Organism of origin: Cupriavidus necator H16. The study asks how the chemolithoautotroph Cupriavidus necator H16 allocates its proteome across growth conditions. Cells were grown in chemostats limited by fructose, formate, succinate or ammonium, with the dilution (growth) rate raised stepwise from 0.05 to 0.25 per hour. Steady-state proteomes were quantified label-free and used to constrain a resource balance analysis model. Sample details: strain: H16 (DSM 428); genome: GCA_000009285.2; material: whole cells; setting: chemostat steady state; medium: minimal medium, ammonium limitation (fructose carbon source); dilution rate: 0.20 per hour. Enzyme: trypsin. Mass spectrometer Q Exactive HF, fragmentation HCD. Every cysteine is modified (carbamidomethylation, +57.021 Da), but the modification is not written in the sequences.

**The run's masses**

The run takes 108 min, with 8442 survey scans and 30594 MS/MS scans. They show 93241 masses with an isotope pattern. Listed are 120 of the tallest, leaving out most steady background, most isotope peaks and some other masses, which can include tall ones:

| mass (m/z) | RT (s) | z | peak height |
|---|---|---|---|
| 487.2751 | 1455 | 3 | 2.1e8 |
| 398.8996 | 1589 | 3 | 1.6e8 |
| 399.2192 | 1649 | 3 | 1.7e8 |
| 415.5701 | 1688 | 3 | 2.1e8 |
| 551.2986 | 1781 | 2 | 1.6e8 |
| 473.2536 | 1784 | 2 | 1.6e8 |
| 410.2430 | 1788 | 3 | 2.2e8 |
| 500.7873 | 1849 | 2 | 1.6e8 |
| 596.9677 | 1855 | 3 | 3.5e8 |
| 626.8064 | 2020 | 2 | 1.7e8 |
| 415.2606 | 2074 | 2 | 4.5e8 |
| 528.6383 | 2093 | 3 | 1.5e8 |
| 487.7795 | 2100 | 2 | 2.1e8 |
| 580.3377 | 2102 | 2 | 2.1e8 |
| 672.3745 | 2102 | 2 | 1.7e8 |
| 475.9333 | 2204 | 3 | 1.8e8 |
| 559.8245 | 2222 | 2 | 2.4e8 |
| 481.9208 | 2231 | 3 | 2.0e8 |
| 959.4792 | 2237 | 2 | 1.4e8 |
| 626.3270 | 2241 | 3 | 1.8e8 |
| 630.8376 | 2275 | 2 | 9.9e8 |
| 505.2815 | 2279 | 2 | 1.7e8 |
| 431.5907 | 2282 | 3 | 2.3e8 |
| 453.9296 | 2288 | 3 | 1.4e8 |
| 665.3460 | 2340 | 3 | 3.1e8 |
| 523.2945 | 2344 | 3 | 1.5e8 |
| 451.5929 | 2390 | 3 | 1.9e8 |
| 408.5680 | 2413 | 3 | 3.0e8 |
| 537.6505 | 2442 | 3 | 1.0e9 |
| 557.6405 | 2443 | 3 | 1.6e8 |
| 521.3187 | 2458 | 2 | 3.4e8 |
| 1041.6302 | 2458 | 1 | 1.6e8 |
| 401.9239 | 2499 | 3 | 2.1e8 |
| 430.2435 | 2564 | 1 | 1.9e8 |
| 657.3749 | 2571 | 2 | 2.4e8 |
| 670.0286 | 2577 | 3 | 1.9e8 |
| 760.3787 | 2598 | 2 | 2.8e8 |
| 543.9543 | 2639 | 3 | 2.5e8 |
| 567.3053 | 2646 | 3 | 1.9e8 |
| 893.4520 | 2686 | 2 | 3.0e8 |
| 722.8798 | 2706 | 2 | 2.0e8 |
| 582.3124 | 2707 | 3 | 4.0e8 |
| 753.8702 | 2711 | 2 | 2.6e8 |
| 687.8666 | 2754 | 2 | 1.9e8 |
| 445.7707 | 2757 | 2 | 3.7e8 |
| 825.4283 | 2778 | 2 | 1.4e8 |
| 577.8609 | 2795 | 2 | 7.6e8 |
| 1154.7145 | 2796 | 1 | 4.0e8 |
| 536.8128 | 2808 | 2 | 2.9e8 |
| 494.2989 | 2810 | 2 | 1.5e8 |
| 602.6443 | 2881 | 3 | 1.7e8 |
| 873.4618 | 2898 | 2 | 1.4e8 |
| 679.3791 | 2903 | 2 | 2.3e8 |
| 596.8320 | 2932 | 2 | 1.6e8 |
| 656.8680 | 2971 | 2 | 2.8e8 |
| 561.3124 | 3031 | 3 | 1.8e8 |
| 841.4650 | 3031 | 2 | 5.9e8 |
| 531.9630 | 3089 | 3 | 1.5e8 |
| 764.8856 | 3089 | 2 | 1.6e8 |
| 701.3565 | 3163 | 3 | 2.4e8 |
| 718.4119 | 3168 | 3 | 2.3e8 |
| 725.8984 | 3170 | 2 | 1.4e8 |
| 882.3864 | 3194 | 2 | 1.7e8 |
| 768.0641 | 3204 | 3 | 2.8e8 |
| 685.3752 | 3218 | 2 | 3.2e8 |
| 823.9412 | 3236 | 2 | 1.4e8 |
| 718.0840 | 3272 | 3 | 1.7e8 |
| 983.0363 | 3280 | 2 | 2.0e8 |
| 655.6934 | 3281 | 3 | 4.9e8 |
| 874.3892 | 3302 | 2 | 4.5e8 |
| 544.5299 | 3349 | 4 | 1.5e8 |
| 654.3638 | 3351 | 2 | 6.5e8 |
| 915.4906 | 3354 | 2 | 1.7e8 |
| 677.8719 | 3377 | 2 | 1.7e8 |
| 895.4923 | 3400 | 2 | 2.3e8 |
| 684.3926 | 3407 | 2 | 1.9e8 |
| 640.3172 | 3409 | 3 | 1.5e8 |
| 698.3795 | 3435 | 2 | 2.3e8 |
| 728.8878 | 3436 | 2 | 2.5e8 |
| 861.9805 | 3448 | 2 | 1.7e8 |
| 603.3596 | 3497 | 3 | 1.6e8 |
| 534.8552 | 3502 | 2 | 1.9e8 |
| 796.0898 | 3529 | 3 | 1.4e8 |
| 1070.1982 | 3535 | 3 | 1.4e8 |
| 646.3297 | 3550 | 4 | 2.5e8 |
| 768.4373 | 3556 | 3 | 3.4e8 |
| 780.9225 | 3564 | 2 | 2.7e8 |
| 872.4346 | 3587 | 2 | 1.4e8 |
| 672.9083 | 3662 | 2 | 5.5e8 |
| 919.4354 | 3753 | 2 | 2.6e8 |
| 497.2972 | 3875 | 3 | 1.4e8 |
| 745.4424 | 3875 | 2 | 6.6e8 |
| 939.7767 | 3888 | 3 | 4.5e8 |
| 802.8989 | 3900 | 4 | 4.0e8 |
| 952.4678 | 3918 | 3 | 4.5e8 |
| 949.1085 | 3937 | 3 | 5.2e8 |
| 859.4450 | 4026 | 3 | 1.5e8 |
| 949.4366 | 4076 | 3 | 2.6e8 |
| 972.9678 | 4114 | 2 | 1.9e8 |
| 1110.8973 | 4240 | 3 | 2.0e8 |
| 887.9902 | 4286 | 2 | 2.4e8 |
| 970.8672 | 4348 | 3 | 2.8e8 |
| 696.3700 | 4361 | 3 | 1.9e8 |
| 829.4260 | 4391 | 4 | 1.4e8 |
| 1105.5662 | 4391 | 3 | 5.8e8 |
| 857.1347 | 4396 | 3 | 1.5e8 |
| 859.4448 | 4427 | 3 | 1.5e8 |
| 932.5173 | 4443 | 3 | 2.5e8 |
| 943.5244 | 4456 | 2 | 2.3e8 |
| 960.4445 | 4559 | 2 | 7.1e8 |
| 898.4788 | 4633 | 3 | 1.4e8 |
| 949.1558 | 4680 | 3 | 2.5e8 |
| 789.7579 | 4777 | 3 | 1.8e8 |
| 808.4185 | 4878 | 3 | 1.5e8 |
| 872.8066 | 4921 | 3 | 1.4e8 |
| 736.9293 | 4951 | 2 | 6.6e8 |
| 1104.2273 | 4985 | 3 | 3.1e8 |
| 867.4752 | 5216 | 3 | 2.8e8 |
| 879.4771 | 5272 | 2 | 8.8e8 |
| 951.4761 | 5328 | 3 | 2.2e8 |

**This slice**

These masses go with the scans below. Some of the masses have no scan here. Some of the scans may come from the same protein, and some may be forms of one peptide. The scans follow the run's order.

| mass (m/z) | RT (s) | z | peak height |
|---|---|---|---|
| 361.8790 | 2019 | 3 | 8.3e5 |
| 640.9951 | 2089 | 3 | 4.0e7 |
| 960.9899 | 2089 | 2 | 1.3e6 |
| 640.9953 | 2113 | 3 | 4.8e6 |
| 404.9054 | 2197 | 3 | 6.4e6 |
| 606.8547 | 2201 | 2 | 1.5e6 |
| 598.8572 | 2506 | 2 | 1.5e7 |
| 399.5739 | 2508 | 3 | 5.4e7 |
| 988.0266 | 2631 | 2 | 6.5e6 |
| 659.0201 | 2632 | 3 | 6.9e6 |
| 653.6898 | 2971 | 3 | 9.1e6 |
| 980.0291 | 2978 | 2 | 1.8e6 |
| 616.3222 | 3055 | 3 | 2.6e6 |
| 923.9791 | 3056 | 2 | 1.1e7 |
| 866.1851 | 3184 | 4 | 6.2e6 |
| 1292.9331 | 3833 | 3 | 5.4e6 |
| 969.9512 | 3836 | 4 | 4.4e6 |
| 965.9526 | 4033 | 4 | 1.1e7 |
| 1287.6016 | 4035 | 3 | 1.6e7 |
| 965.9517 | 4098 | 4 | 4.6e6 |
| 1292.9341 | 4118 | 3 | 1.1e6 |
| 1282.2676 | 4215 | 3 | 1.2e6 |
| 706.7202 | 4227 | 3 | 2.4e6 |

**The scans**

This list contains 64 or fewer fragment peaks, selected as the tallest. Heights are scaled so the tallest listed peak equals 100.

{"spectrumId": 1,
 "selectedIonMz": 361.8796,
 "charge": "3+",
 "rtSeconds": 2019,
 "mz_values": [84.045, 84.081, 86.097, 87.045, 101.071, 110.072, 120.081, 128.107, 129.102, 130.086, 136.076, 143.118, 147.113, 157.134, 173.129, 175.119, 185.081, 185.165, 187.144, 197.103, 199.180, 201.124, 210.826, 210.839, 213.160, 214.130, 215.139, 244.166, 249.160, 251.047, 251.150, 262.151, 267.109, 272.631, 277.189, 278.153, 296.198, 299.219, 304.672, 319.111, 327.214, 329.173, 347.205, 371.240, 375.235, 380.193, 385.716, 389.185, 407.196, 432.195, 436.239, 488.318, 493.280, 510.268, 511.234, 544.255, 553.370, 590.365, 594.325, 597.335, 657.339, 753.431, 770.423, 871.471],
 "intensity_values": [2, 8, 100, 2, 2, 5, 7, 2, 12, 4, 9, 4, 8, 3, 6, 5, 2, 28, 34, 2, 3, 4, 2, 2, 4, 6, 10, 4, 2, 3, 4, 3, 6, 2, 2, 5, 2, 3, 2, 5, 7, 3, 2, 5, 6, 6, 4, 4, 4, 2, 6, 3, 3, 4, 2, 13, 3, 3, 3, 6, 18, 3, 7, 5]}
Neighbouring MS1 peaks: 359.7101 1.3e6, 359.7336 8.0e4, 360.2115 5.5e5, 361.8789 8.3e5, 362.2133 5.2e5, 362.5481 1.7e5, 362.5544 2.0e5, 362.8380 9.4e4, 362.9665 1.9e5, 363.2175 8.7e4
ID: LVTLLHEMK
Confidence in the match: 0.99
Assignments: immonium E-H2O 84.045, immonium K-NH3 84.081, immonium L/I 86.097, immonium H 110.072, y1-H2O 129.102, y1-NH3 130.086, y1 147.113, internal-VT-CO 173.129, a2 185.165, internal-TL-CO 187.144, internal-VT 201.124, b2 213.160, internal-TL 215.139, internal-LH 251.150, internal-HE 267.109, y4++ 272.631, y2 278.153, b3-H2O 296.198, y5++ 329.173, internal-LHE 380.193, y6++ 385.716, y3-H2O 389.185, y3 407.196, y7++ 436.239, internal-LLHE 493.280, internal-LHEM 511.234, y4 544.255, y5 657.339, y6 770.423, y7 871.471

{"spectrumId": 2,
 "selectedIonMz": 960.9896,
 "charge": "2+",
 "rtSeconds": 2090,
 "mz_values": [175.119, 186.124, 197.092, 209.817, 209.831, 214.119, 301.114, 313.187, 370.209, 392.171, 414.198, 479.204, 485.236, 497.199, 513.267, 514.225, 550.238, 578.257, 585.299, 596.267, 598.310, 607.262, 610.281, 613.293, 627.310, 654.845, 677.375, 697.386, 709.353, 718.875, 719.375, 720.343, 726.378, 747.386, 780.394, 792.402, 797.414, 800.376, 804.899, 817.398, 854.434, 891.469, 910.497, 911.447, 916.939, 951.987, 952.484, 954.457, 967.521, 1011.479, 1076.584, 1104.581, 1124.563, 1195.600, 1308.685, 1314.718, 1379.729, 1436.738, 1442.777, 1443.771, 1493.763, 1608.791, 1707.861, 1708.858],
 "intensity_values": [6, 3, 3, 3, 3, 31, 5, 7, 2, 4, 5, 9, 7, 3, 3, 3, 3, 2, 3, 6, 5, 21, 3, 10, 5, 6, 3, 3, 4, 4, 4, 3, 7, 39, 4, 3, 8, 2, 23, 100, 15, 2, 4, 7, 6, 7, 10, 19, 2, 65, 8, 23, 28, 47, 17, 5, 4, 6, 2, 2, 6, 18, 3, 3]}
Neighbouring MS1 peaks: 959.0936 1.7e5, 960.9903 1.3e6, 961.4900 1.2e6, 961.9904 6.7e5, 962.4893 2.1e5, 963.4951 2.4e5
ID: VNVN[Deamidated]GGAIAIGHPIGASGCR
Confidence in the match: 0.99
Assignments: y1 175.119, a2 186.124, b2-NH3 197.092, b2 214.119, internal-N[Deamidated]GGA 301.114, b3 313.187, y3 392.171, y4 479.204, b5 485.236, y5 550.238, a7 585.299, b7-NH3 596.267, y12++ 598.310, y6 607.262, b7 613.293, y13++ 654.845, b8-NH3 709.353, y15++ 718.875, y15++ M+1 719.375, y7 720.343, b8 726.378, y16++ 747.386, b9-NH3 780.394, b9 797.414, y8-NH3 800.376, y17++ 804.899, y8 817.398, y18++ 854.434, b10 910.497, y19++ 911.447, precursor-H2O++ 951.987, precursor-NH3++ 952.484, y9 954.457, b11 967.521, y10 1011.479, a12 1076.584, b12 1104.581, y11 1124.563, y12 1195.600, y13 1308.685, b14 1314.718, y14 1379.729, y15 1436.738, b16 1442.777, b16 M+1 1443.771, y16 1493.763, y17 1608.791, y18 1707.861, y18 M+1 1708.858

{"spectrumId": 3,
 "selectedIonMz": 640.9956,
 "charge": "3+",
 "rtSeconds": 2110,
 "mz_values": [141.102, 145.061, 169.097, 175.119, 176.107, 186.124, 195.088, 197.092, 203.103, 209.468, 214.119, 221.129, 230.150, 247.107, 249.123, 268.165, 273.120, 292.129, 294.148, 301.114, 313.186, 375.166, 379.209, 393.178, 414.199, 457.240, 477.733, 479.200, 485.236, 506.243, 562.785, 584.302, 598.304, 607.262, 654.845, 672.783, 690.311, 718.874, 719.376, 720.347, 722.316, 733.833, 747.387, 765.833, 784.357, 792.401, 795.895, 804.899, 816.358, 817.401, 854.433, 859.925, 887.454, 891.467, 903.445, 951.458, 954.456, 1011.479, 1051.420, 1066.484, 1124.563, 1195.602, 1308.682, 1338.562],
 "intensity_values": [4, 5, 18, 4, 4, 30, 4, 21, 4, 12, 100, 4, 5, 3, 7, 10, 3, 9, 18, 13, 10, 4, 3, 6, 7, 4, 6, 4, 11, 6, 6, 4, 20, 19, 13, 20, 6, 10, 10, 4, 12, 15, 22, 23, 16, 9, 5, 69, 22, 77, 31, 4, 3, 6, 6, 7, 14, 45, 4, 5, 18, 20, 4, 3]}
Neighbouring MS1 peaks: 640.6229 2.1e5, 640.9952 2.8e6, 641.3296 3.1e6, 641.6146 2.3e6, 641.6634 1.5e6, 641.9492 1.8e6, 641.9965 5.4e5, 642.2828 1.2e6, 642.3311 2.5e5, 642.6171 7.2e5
Same neutral mass as scan 2, at another charge and at about the same time. Recurring here: that scan's y12, y12++, y13, y13++, y15++, y16++, y17++ and y18++.
ID: VNVN[Deamidated]GGAIAIGHPIGASGCR
Confidence in the match: 0.99
Assignments: internal-SG 145.061, y1 175.119, a2 186.124, internal-GH 195.088, b2-NH3 197.092, b2 214.119, internal-PIG 268.165, internal-GASG 273.120, internal-N[Deamidated]GGA 301.114, b3 313.186, internal-AIGH 379.209, a5 457.240, y9++ 477.733, y4 479.200, b5 485.236, y10++ 506.243, y11++ 562.785, y12++ 598.304, y6 607.262, y13++ 654.845, y15++ 718.874, y15++ M+1 719.376, y7 720.347, y16++ 747.387, y17-H2O++ 795.895, y17++ 804.899, y8 817.401, y18++ 854.433, y9 954.456, y10 1011.479, y11 1124.563, y12 1195.602, y13 1308.682

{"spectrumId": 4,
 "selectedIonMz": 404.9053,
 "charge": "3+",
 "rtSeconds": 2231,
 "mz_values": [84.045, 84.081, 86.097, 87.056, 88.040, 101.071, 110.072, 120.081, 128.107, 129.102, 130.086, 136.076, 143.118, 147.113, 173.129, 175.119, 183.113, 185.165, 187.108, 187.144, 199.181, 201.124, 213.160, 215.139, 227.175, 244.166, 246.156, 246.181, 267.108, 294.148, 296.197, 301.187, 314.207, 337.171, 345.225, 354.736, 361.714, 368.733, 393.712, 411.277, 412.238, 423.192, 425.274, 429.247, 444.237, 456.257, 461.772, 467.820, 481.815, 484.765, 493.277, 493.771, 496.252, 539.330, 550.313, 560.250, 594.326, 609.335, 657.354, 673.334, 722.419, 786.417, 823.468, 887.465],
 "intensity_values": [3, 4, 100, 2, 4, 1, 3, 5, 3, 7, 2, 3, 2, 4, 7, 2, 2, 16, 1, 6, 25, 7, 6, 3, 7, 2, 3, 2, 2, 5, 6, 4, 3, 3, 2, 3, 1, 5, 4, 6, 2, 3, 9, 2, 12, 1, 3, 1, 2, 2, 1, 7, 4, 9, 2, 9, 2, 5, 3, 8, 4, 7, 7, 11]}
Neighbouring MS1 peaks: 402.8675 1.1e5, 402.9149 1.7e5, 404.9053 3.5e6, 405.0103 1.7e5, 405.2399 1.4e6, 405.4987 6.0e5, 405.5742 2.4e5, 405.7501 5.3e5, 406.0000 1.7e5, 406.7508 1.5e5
Against scan 1, the neutral mass is about 129.08 Da heavier. Shared peaks include scan 1's y1. Shifted by that mass, divided by the ion's charge: scan 1's y4 to 673.334 (y5 here), y4++ to 337.171 (y5++ here), y5 to 786.417 (y6 here), y5++ to 393.712 (y6++ here).
ID: ILVTLLHEM[Oxidation]K
Confidence in the match: 0.99
Assignments: immonium E-H2O 84.045, immonium K-NH3 84.081, immonium L/I 86.097, immonium H 110.072, y1-H2O 129.102, y1-NH3 130.086, y1 147.113, internal-VT-CO 173.129, internal-VT-H2O 183.113, internal-LV-CO 185.165, internal-TL-CO 187.144, a2 199.181, internal-VT 201.124, internal-LV 213.160, internal-TL 215.139, b2 227.175, internal-HE 267.108, y2 294.148, internal-LVT-H2O 296.197, internal-LVT 314.207, y5++ 337.171, y6-CH4SO++ 361.714, y6++ 393.712, y7-CH4SO++ 412.238, y3 423.192, y7++ 444.237, y8-CH4SO++ 461.772, y8-H2O++ 484.765, internal-LLHE 493.277, y8++ 493.771, y4-CH4SO 496.252, y9++ 550.313, y4 560.250, y5-CH4SO 609.335, y5 673.334, y6-CH4SO 722.419, y6 786.417, y7-CH4SO 823.468, y7 887.465

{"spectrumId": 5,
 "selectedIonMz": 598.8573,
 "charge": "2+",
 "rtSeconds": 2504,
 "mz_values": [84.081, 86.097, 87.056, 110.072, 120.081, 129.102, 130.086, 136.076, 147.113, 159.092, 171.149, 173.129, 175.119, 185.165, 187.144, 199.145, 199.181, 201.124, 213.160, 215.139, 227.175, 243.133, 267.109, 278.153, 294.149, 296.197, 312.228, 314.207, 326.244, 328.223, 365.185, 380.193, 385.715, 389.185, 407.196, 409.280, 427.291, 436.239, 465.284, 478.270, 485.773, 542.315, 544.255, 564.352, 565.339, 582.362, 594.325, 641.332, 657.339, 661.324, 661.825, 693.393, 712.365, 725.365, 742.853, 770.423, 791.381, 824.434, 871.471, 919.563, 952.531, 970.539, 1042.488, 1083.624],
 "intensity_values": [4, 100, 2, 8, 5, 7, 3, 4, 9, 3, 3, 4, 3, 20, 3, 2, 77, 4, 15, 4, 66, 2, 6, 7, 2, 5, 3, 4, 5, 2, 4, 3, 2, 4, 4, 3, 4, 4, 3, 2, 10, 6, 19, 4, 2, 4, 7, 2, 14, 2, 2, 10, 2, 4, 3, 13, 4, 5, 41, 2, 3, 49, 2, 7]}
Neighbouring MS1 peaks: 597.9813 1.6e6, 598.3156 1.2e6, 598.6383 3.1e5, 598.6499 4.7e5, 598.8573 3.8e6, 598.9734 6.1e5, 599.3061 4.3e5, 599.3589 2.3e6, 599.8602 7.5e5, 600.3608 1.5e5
Compared with scan 4, the neutral mass is about 15.99 Da lighter. The peaks in common include that scan's b2 and y1. Shifted by that mass: that scan's y2 to 278.153, y3 to 407.196, y4 to 544.255, y5 to 657.339, y6 to 770.423.
ID: ILVTLLHEMK
Confidence in the match: 0.99
Assignments: immonium K-NH3 84.081, immonium L/I 86.097, immonium H 110.072, y1-H2O 129.102, y1-NH3 130.086, y1 147.113, internal-VT-CO 173.129, internal-TL-CO 187.144, a2 199.181, internal-VT 201.124, internal-TL 215.139, b2 227.175, internal-HE 267.109, y2 278.153, internal-LVT-H2O 296.197, internal-LVT 314.207, b3 326.244, internal-TLL 328.223, internal-LHE 380.193, y6++ 385.715, y3-H2O 389.185, y3 407.196, b4-H2O 409.280, b4 427.291, y7++ 436.239, internal-TLLH 465.284, y8++ 485.773, y9++ 542.315, y4 544.255, y5 657.339, y6 770.423, y7 871.471, b8 919.563, y8-H2O 952.531, y8 970.539, y9 1083.624
Another precursor seems to contribute: VLVVGNPANTNAYIAM[Oxidation]K (3+), giving b2 213.160, y2 294.149, b3 312.228, y3 365.185, y4 478.270, b6 582.362, y5 641.332, y6 712.365

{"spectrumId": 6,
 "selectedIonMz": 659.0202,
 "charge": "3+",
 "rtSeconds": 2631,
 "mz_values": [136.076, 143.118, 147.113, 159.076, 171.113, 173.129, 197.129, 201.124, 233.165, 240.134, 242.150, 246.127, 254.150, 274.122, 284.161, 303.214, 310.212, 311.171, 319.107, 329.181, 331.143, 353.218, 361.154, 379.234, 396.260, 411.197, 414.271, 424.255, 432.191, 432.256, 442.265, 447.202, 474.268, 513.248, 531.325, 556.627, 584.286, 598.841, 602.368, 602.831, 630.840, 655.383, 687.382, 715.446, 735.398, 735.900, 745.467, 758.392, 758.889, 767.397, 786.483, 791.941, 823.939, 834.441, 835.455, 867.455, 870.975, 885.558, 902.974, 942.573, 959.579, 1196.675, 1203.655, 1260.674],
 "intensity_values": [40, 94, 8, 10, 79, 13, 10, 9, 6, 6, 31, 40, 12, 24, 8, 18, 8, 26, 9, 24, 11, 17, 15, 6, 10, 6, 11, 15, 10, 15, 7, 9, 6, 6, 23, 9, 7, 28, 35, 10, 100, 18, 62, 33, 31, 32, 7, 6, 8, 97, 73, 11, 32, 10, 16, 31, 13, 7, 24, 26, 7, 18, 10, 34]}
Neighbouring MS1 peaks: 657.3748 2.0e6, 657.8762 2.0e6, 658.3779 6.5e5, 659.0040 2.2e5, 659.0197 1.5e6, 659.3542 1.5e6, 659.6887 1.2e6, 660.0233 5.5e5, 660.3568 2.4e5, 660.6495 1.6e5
ID: GLASLCIGGGM[Oxidation]GVALAVERK
Confidence in the match: 0.99
Assignments: a2 143.118, y1 147.113, internal-AS 159.076, b2 171.113, internal-SL-CO 173.129, internal-SL 201.124, b3 242.150, internal-LC-CO 246.127, internal-LC 274.122, y2 303.214, b4-H2O 311.171, internal-GGGM[Oxidation] 319.107, b4 329.181, internal-CIG 331.143, internal-SLC 361.154, a5 414.271, b5-H2O 424.255, internal-ASLC 432.191, y3 432.256, b5 442.265, y4 531.325, b6-H2O 584.286, y13-CH4SO++ 598.841, y13++ 630.840, y14-CH4SO++ 655.383, y14++ 687.382, y6 715.446, y15-CH4SO++ 735.398, y15-CH4SO++ M+1 735.900, y15-H2O++ 758.392, y15-NH3++ 758.889, y15++ 767.397, y7 786.483, y16-CH4SO++ 791.941, y16++ 823.939, y17-CH4SO++ 835.455, y17++ 867.455, y18-CH4SO++ 870.975, y8 885.558, y18++ 902.974, y9 942.573, y13-CH4SO 1196.675, y12 1203.655, y13 1260.674

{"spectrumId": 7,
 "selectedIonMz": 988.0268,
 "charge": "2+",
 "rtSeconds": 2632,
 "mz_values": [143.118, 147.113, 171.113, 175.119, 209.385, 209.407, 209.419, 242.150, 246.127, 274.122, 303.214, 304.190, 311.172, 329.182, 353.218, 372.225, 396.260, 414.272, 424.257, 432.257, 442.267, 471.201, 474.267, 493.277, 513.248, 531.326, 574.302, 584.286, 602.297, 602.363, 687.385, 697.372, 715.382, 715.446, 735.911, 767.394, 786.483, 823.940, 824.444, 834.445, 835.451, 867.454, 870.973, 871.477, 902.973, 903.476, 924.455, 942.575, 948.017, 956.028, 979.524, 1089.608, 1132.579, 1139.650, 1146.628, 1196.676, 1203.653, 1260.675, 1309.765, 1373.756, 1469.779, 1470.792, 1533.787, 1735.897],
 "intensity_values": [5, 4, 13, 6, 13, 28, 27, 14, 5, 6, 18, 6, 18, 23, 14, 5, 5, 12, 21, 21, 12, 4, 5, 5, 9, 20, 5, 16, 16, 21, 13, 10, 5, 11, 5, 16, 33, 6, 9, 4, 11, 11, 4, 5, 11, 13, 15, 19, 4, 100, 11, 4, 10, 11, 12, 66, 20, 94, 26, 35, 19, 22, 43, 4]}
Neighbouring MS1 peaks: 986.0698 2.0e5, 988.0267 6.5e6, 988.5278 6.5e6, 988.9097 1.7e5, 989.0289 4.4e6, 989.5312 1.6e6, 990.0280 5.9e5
Same neutral mass as scan 6, at another charge and at about the same time. Shared peaks include that scan's y9, y12, y13, y14++, y15++, y16++, y17++ and y18++.
ID: GLASLCIGGGM[Oxidation]GVALAVERK
Confidence in the match: 0.99
Assignments: a2 143.118, y1 147.113, b2 171.113, b3 242.150, internal-LC-CO 246.127, internal-LC 274.122, y2 303.214, b4-H2O 311.172, b4 329.182, a5 414.272, b5-H2O 424.257, y3 432.257, b5 442.267, y4 531.326, a6 574.302, b6-H2O 584.286, b6 602.297, y5 602.363, y14++ 687.385, b7-H2O 697.372, b7 715.382, y6 715.446, y15++ 767.394, y7 786.483, y16++ 823.940, y16++ M+1 824.444, y17-CH4SO++ 835.451, y17++ 867.454, y18-CH4SO++ 870.973, y18-CH4SO++ M+1 871.477, y18++ 902.973, y18++ M+1 903.476, y9 942.575, precursor-CH4SO++ 956.028, y10 1089.608, y12-CH4SO 1139.650, y11 1146.628, y13-CH4SO 1196.676, y12 1203.653, y13 1260.675, y14-CH4SO 1309.765, y14 1373.756, y15 1533.787

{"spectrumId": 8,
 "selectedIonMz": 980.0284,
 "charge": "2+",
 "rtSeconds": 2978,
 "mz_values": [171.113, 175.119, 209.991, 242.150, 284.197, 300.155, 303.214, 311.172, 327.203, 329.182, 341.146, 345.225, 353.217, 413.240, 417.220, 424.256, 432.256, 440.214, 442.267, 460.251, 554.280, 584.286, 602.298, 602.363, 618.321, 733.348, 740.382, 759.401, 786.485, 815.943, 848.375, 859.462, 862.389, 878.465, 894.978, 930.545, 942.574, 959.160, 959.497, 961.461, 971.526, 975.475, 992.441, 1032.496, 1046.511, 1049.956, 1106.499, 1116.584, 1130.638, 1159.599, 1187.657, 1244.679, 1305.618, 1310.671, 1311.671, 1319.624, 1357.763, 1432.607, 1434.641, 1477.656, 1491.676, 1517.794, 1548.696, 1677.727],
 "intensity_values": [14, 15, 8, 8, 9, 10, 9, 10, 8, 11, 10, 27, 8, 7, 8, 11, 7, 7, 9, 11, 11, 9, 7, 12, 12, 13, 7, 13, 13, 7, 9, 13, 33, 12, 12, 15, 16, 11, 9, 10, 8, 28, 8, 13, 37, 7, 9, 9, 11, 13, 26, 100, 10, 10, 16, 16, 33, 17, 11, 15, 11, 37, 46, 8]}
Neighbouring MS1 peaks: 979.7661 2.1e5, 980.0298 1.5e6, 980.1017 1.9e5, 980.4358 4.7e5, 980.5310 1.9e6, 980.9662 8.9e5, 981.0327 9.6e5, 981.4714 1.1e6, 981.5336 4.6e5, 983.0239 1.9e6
Against scan 6, this peptide measures about 16.00 Da lighter. The peaks in common include scan 6's b2, b3, b4, b5, y2, y3, y7 and y9. Shifted by that mass, divided by the ion's charge: that scan's y12 to 1187.657, y13 to 1244.679, y15++ to 759.401, y16++ to 815.943, y17++ to 859.462.
ID: GLASLCIGGGMGVALAVERK
Confidence in the match: 0.99
Assignments: b2 171.113, b3 242.150, internal-VAL 284.197, internal-AVE 300.155, y2 303.214, b4-H2O 311.172, b4 329.182, internal-LAVE 413.240, b5-H2O 424.256, y3 432.256, b5 442.267, b6-H2O 584.286, b6 602.298, y5 602.363, y15++ 759.401, y7 786.485, y16++ 815.943, y17++ 859.462, y18++ 894.978, y9 942.574, precursor-NH3++ 971.526, y11 1130.638, y12 1187.657, y13 1244.679, y14 1357.763, y15 1517.794

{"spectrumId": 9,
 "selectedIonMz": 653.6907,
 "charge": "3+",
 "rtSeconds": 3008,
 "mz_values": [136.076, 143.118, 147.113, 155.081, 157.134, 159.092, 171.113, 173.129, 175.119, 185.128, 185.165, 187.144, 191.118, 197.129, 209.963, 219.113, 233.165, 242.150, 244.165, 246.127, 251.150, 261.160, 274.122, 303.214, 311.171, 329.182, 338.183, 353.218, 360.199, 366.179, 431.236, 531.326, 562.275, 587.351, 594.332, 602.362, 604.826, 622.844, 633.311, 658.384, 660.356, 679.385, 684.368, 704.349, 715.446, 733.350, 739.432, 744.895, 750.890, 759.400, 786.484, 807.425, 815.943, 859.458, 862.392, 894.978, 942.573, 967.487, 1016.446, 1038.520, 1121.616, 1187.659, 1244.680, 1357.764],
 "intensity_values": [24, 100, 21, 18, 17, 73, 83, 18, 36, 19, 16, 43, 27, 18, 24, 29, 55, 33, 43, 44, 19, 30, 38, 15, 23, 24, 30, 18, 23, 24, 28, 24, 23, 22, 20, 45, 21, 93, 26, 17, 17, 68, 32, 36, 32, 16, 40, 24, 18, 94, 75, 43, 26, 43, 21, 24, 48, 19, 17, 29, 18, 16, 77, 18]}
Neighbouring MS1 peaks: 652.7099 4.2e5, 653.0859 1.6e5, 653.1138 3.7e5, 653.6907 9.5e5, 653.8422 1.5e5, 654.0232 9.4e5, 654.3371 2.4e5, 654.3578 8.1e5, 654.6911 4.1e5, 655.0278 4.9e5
Same neutral mass as scan 8, at another charge and at about the same time. Recurring here: that scan's y9, y12, y13, y14, y15++, y16++, y17++ and y18++.
ID: GLASLCIGGGMGVALAVERK
Confidence in the match: 0.99
Assignments: a2 143.118, y1 147.113, internal-LA-CO 157.134, b2 171.113, internal-LA 185.128, b3 242.150, internal-LC-CO 246.127, internal-LC 274.122, y2 303.214, b4-H2O 311.171, b4 329.182, y4 531.326, y12++ 594.332, y5 602.362, y13++ 622.844, y14++ 679.385, y6 715.446, y15-NH3++ 750.890, y15++ 759.400, y7 786.484, y16-NH3++ 807.425, y16++ 815.943, y17++ 859.458, y18++ 894.978, y9 942.573, y12 1187.659, y13 1244.680, y14 1357.764
Another precursor seems to contribute: LERDVAPGEAIFIDLDGK (3+), giving y6 660.356, b6 684.368, b9 967.487, b10 1038.520

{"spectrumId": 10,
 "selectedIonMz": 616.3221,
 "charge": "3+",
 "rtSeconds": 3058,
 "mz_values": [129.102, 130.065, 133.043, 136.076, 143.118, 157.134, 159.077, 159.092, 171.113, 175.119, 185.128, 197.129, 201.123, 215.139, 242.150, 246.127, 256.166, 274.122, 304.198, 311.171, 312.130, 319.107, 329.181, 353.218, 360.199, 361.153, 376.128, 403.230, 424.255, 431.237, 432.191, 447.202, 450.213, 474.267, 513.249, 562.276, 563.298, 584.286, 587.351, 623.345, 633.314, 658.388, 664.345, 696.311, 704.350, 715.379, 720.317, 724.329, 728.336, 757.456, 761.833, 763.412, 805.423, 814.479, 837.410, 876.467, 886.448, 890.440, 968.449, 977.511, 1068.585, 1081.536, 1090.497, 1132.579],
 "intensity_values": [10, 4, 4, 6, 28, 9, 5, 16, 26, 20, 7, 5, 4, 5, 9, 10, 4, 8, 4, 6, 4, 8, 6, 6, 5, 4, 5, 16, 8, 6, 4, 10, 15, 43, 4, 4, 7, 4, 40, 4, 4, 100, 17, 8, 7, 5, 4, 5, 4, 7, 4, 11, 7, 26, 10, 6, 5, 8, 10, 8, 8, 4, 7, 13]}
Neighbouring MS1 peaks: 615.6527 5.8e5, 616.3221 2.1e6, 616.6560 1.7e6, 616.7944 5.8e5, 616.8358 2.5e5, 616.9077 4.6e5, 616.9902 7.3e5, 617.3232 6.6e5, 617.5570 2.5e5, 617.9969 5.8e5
Relative to scan 6, this peptide measures about 128.09 Da lighter. Recurring here: that scan's b2, b3 and b4. Shifted by that mass: scan 6's y2 to 175.119 (y1 here), y4 to 403.230 (y3 here), y6 to 587.351 (y5 here), y7 to 658.388 (y6 here), y8 to 757.456 (y7 here).
ID: GLASLCIGGGM[Oxidation]GVALAVER
Confidence in the match: 0.99
Assignments: immonium C(cam) 133.043, a2 143.118, internal-LA-CO 157.134, internal-AS 159.077, b2 171.113, y1 175.119, internal-LA 185.128, internal-SL 201.123, b3 242.150, internal-LC-CO 246.127, internal-ALA 256.166, internal-LC 274.122, b4-H2O 311.171, internal-GGGM[Oxidation] 319.107, b4 329.181, internal-SLC 361.153, y3 403.230, b5-H2O 424.255, internal-ASLC 432.191, y4 474.267, b6-H2O 584.286, y5 587.351, y6 658.388, b7 715.379, y7 757.456, y8 814.479, b10 886.448, y12-CH4SO 1068.585, b12 1090.497, y12 1132.579

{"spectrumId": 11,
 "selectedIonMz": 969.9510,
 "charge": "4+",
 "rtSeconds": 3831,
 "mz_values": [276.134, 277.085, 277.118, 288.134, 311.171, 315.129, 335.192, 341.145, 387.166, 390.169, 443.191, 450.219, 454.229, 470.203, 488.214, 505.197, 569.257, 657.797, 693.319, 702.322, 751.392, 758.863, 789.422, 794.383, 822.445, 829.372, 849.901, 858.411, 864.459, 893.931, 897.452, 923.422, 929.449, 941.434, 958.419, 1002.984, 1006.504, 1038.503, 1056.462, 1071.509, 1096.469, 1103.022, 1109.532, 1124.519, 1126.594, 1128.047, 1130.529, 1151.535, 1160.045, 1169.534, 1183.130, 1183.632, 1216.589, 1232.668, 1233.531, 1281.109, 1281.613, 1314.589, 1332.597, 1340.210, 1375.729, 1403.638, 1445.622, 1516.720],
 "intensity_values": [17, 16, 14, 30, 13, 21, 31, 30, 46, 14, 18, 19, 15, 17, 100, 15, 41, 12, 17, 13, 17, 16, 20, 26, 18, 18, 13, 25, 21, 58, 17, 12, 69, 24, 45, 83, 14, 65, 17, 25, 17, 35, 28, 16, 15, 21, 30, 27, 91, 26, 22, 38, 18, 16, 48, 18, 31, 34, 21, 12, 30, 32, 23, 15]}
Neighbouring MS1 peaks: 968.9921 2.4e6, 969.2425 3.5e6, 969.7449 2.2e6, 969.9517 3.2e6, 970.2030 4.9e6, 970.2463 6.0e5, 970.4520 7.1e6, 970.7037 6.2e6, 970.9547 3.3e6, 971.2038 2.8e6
ID: AEWTPQDLDLM[Oxidation]EINEAFAAQALAVHQQM[Oxidation]GWDTSK
Confidence in the match: 0.99
Assignments: internal-M[Oxidation]E 277.085, internal-WT 288.134, internal-NEA 315.129, y3 335.192, internal-PQD 341.145, b3 387.166, internal-LM[Oxidation]E 390.169, y4 450.219, internal-PQDL 454.229, b4-H2O 470.203, b4 488.214, internal-DLM[Oxidation]E 505.197, internal-PQDLD 569.257, y11-H2O++ 657.797, y6 693.319, y12++ 702.322, y13++ 758.863, y14++ 794.383, y15-NH3++ 849.901, y15++ 858.411, y16++ 893.931, y17-CH4SO++ 897.452, b8-H2O 923.422, y17++ 929.449, b8 941.434, y18++ 1002.984, y19-CH4SO++ 1006.504, y19++ 1038.503, b9 1056.462, y9 1096.469, y20++ 1103.022, y21-CH4SO++ 1128.047, y30+++ 1130.529, b10-H2O 1151.535, y21++ 1160.045, y10-CH4SO 1169.534, y22++ 1216.589, y10 1233.531, y23++ 1281.109, y23++ M+1 1281.613, y11-H2O 1314.589, y11 1332.597, y12 1403.638, b12 1445.622, y13 1516.720

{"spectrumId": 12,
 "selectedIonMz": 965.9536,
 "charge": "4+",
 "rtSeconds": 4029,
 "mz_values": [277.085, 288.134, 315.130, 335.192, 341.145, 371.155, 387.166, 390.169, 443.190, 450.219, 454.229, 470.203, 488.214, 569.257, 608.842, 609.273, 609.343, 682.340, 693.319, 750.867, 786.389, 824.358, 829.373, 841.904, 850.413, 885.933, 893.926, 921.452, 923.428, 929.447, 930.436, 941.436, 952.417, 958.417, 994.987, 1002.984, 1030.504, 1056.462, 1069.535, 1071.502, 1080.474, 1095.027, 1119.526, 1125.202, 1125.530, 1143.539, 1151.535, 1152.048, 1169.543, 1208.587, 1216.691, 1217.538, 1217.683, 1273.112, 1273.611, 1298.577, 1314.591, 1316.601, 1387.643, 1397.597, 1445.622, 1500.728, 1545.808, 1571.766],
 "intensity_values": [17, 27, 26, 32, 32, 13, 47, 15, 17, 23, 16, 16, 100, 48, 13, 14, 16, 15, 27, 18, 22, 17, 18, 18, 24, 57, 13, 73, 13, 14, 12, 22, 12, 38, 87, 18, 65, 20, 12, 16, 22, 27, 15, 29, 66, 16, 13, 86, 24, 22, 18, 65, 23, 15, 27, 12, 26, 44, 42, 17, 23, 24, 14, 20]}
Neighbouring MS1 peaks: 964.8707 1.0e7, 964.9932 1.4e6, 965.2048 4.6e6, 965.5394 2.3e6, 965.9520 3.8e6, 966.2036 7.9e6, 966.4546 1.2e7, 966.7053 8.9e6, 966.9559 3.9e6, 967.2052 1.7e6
Compared with scan 11, the neutral mass is about 15.99 Da lighter. Shared peaks include scan 11's b3, b4, b8, b9, b12, y3, y4 and y6. Moved by the same mass, divided by the ion's charge: that scan's y9 to 1080.474, y10 to 1217.538, y12 to 1387.643, y13 to 1500.728, y13++ to 750.867.
ID: AEWTPQDLDLM[Oxidation]EINEAFAAQALAVHQQMGWDTSK
Confidence in the match: 0.99
Assignments: internal-M[Oxidation]E 277.085, internal-WT 288.134, internal-NEA 315.130, y3 335.192, internal-PQD 341.145, b3 387.166, internal-LM[Oxidation]E 390.169, y4 450.219, internal-PQDL 454.229, b4-H2O 470.203, b4 488.214, internal-PQDLD 569.257, y10++ 609.273, internal-PQDLDL 682.340, y6 693.319, y13++ 750.867, y14++ 786.389, y7 824.358, y15-NH3++ 841.904, y15++ 850.413, y16++ 885.933, y17++ 921.452, b8-H2O 923.428, b8 941.436, y8 952.417, y18++ 994.987, y19++ 1030.504, b9 1056.462, y9 1080.474, y20++ 1095.027, y30+++ 1125.202, y30+++ M+1 1125.530, y21-NH3++ 1143.539, b10-H2O 1151.535, y21++ 1152.048, b10 1169.543, y22++ 1208.587, y10 1217.538, y23++ 1273.112, y23++ M+1 1273.611, b11-H2O 1298.577, y12 1387.643, b12 1445.622, y13 1500.728, y14 1571.766

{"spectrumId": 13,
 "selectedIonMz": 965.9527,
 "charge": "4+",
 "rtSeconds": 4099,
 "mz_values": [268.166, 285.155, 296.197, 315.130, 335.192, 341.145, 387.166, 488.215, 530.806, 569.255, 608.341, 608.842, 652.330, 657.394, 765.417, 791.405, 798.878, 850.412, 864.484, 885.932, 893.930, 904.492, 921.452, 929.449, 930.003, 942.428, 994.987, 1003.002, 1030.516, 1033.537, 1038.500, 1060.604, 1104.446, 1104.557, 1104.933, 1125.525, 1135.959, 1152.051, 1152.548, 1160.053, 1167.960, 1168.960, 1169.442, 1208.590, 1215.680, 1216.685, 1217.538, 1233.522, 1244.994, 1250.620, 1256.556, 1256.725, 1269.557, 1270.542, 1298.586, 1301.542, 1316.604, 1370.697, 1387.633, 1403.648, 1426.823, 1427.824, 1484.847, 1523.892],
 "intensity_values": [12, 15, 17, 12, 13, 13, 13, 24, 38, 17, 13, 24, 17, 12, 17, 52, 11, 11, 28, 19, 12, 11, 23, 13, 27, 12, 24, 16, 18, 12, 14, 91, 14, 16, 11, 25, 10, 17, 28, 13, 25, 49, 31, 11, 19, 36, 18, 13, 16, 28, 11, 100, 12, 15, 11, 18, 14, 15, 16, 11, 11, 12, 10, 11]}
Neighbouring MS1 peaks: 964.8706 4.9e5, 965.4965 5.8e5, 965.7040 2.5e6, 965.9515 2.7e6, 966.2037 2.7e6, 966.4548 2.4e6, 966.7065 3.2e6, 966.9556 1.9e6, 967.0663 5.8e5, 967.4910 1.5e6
The same precursor as scan 12. Recurring here: that scan's y12, y15++, y16++, y17++, y18++, y19++, y21++ and y22++.
ID: AEWTPQDLDLM[Oxidation]EINEAFAAQALAVHQQMGWDTSK
Confidence in the match: 0.90
Assignments: y3 335.192, b3 387.166, b4 488.215, y15++ 850.412, y16++ 885.932, y17++ 921.452, y18++ 994.987, y19++ 1030.516, y21++ 1152.051, y21++ M+1 1152.548, y22++ 1208.590, y10 1217.538, b11-H2O 1298.586, y12 1387.633

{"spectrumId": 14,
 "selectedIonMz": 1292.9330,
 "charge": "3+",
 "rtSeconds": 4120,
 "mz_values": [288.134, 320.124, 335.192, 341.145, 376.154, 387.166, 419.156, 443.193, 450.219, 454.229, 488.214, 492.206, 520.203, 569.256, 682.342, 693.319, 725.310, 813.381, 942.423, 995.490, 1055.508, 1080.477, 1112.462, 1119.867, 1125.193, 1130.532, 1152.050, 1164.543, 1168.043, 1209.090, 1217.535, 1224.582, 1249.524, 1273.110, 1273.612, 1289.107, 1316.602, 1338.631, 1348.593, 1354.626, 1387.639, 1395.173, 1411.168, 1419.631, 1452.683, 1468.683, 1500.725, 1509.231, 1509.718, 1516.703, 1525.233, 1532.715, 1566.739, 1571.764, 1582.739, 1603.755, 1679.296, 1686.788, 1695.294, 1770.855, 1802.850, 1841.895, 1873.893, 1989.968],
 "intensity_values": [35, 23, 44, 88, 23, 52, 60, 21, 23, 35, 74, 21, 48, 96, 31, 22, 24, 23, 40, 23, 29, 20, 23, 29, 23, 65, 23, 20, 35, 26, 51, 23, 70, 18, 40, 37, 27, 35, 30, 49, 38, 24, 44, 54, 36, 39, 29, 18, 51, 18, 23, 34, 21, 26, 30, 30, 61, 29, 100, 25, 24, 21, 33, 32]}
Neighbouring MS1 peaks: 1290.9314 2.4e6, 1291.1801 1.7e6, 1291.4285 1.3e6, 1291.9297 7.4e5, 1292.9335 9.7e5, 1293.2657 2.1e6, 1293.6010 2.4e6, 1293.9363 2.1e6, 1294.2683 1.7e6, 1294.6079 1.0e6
Same neutral mass as scan 11, in a different charge state, but 5 min later. A modification may sit on another residue here, which would move the fragments between the two sites. Shared peaks include scan 11's b3, b4, y3 and y4.
ID: AEWTPQDLDLMEINEAFAAQALAVHQQM[Oxidation]GW[Oxidation]DTSK
Confidence in the match: 0.60
Lower-ranked matches: AEWTPQDLDLMEINEAFAAQALAVH[Oxidation]QQM[Oxidation]GWDTSK (confidence 0.40)
The site of the modification is ambiguous.
Assignments (best match): y3 335.192, internal-PQD 341.145, b3 387.166, internal-W[Oxidation]DT 419.156, y4 450.219, internal-PQDL 454.229, b4 488.214, internal-PQDLD 569.256, internal-PQDLDL 682.342, y9 1112.462, y21++ 1168.043, y22++ 1224.582, y10 1249.524, y23++ 1289.107, y11 1348.593, y24++ 1354.626, y25++ 1411.168, y12 1419.631, y26++ 1468.683, y27-NH3++ 1516.703, y27++ 1525.233, y13 1532.715, y28++ 1582.739, y14 1603.755, y30-NH3++ 1686.788, y30++ 1695.294, y16 1802.850, y17 1873.893

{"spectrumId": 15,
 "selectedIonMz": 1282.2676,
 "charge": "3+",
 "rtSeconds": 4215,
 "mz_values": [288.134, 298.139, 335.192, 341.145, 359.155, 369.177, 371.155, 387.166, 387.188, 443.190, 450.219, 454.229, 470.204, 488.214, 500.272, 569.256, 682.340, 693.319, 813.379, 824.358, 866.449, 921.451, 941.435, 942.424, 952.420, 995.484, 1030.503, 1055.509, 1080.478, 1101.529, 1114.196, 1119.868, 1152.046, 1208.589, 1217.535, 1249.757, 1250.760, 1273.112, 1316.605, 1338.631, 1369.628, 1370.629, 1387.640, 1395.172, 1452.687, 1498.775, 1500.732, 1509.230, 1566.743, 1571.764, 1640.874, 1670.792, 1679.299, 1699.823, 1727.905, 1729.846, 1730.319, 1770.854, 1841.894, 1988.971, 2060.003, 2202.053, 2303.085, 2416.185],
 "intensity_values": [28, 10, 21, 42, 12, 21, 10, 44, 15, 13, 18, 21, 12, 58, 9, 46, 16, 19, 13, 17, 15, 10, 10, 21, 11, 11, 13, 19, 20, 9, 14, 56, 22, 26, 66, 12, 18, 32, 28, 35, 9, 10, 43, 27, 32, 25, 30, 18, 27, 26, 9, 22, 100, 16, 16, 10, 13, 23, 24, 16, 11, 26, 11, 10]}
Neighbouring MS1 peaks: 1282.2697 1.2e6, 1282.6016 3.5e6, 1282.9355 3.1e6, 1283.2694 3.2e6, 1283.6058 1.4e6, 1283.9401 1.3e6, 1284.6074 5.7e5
Against scan 13, the neutral mass is about 16.00 Da lighter. Recurring here: scan 13's b4, y3, y10, y12, y17++, y19++, y21++ and y22++.
ID: AEWTPQDLDLMEINEAFAAQALAVHQQMGWDTSK
Confidence in the match: 0.99
Assignments: internal-WT 288.134, y3 335.192, internal-PQD 341.145, b3 387.166, y4 450.219, internal-PQDL 454.229, b4-H2O 470.204, b4 488.214, internal-PQDLD 569.256, internal-PQDLDL 682.340, y6 693.319, y7 824.358, y17++ 921.451, b8 941.435, y8 952.420, y19++ 1030.503, y9 1080.478, y21++ 1152.046, y22++ 1208.589, y10 1217.535, y23++ 1273.112, y11 1316.605, y24++ 1338.631, y12-H2O 1369.628, y12-H2O M+1 1370.629, y12 1387.640, y25++ 1395.172, y26++ 1452.687, y13 1500.732, y27++ 1509.230, y28++ 1566.743, y14 1571.764, y30-NH3++ 1670.792, y30++ 1679.299, y15 1699.823, y16 1770.854, y17 1841.894, y18 1988.971, y19 2060.003, y21 2303.085, y22 2416.185

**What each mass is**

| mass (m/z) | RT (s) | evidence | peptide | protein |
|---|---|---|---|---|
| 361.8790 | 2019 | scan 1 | LVTLLHEMK | phaA |
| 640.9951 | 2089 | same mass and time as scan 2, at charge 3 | VNVN[Deamidated]GGAIAIGHPIGASGCR | phaA |
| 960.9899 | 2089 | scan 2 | VNVN[Deamidated]GGAIAIGHPIGASGCR | phaA |
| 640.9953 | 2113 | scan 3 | VNVN[Deamidated]GGAIAIGHPIGASGCR | phaA |
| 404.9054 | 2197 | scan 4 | ILVTLLHEM[Oxidation]K | phaA |
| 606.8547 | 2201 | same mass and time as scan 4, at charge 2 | ILVTLLHEM[Oxidation]K | phaA |
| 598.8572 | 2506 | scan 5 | ILVTLLHEMK | phaA |
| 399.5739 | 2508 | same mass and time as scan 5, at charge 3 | ILVTLLHEMK | phaA |
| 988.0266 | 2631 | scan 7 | GLASLCIGGGM[Oxidation]GVALAVERK | phaA |
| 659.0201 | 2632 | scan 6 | GLASLCIGGGM[Oxidation]GVALAVERK | phaA |
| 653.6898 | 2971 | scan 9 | GLASLCIGGGMGVALAVERK | phaA |
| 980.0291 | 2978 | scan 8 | GLASLCIGGGMGVALAVERK | phaA |
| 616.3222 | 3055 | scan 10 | GLASLCIGGGM[Oxidation]GVALAVER | phaA |
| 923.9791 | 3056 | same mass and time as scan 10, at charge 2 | GLASLCIGGGM[Oxidation]GVALAVER | phaA |
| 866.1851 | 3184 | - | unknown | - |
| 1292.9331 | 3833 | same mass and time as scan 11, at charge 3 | AEWTPQDLDLM[Oxidation]EINEAFAAQALAVHQQM[Oxidation]GWDTSK | phaA |
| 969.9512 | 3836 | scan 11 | AEWTPQDLDLM[Oxidation]EINEAFAAQALAVHQQM[Oxidation]GWDTSK | phaA |
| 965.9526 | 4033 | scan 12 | AEWTPQDLDLM[Oxidation]EINEAFAAQALAVHQQMGWDTSK | phaA |
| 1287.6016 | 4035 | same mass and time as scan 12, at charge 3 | AEWTPQDLDLM[Oxidation]EINEAFAAQALAVHQQMGWDTSK | phaA |
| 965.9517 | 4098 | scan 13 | AEWTPQDLDLM[Oxidation]EINEAFAAQALAVHQQMGWDTSK | phaA |
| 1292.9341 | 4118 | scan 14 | AEWTPQDLDLMEINEAFAAQALAVHQQM[Oxidation]GW[Oxidation]DTSK (site uncertain) | phaA |
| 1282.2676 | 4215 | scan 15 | AEWTPQDLDLMEINEAFAAQALAVHQQMGWDTSK | phaA |
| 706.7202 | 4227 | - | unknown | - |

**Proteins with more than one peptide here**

- Scans 1, 2, 3, 4, 5, 6, 7, 8, 9, 10, 11, 12, 13, 14 and 15: 6 peptides of Acetyl-CoA acetyltransferase (phaA, P14611). These scans cover residues 304-367 and 374-393 of its 393 residues.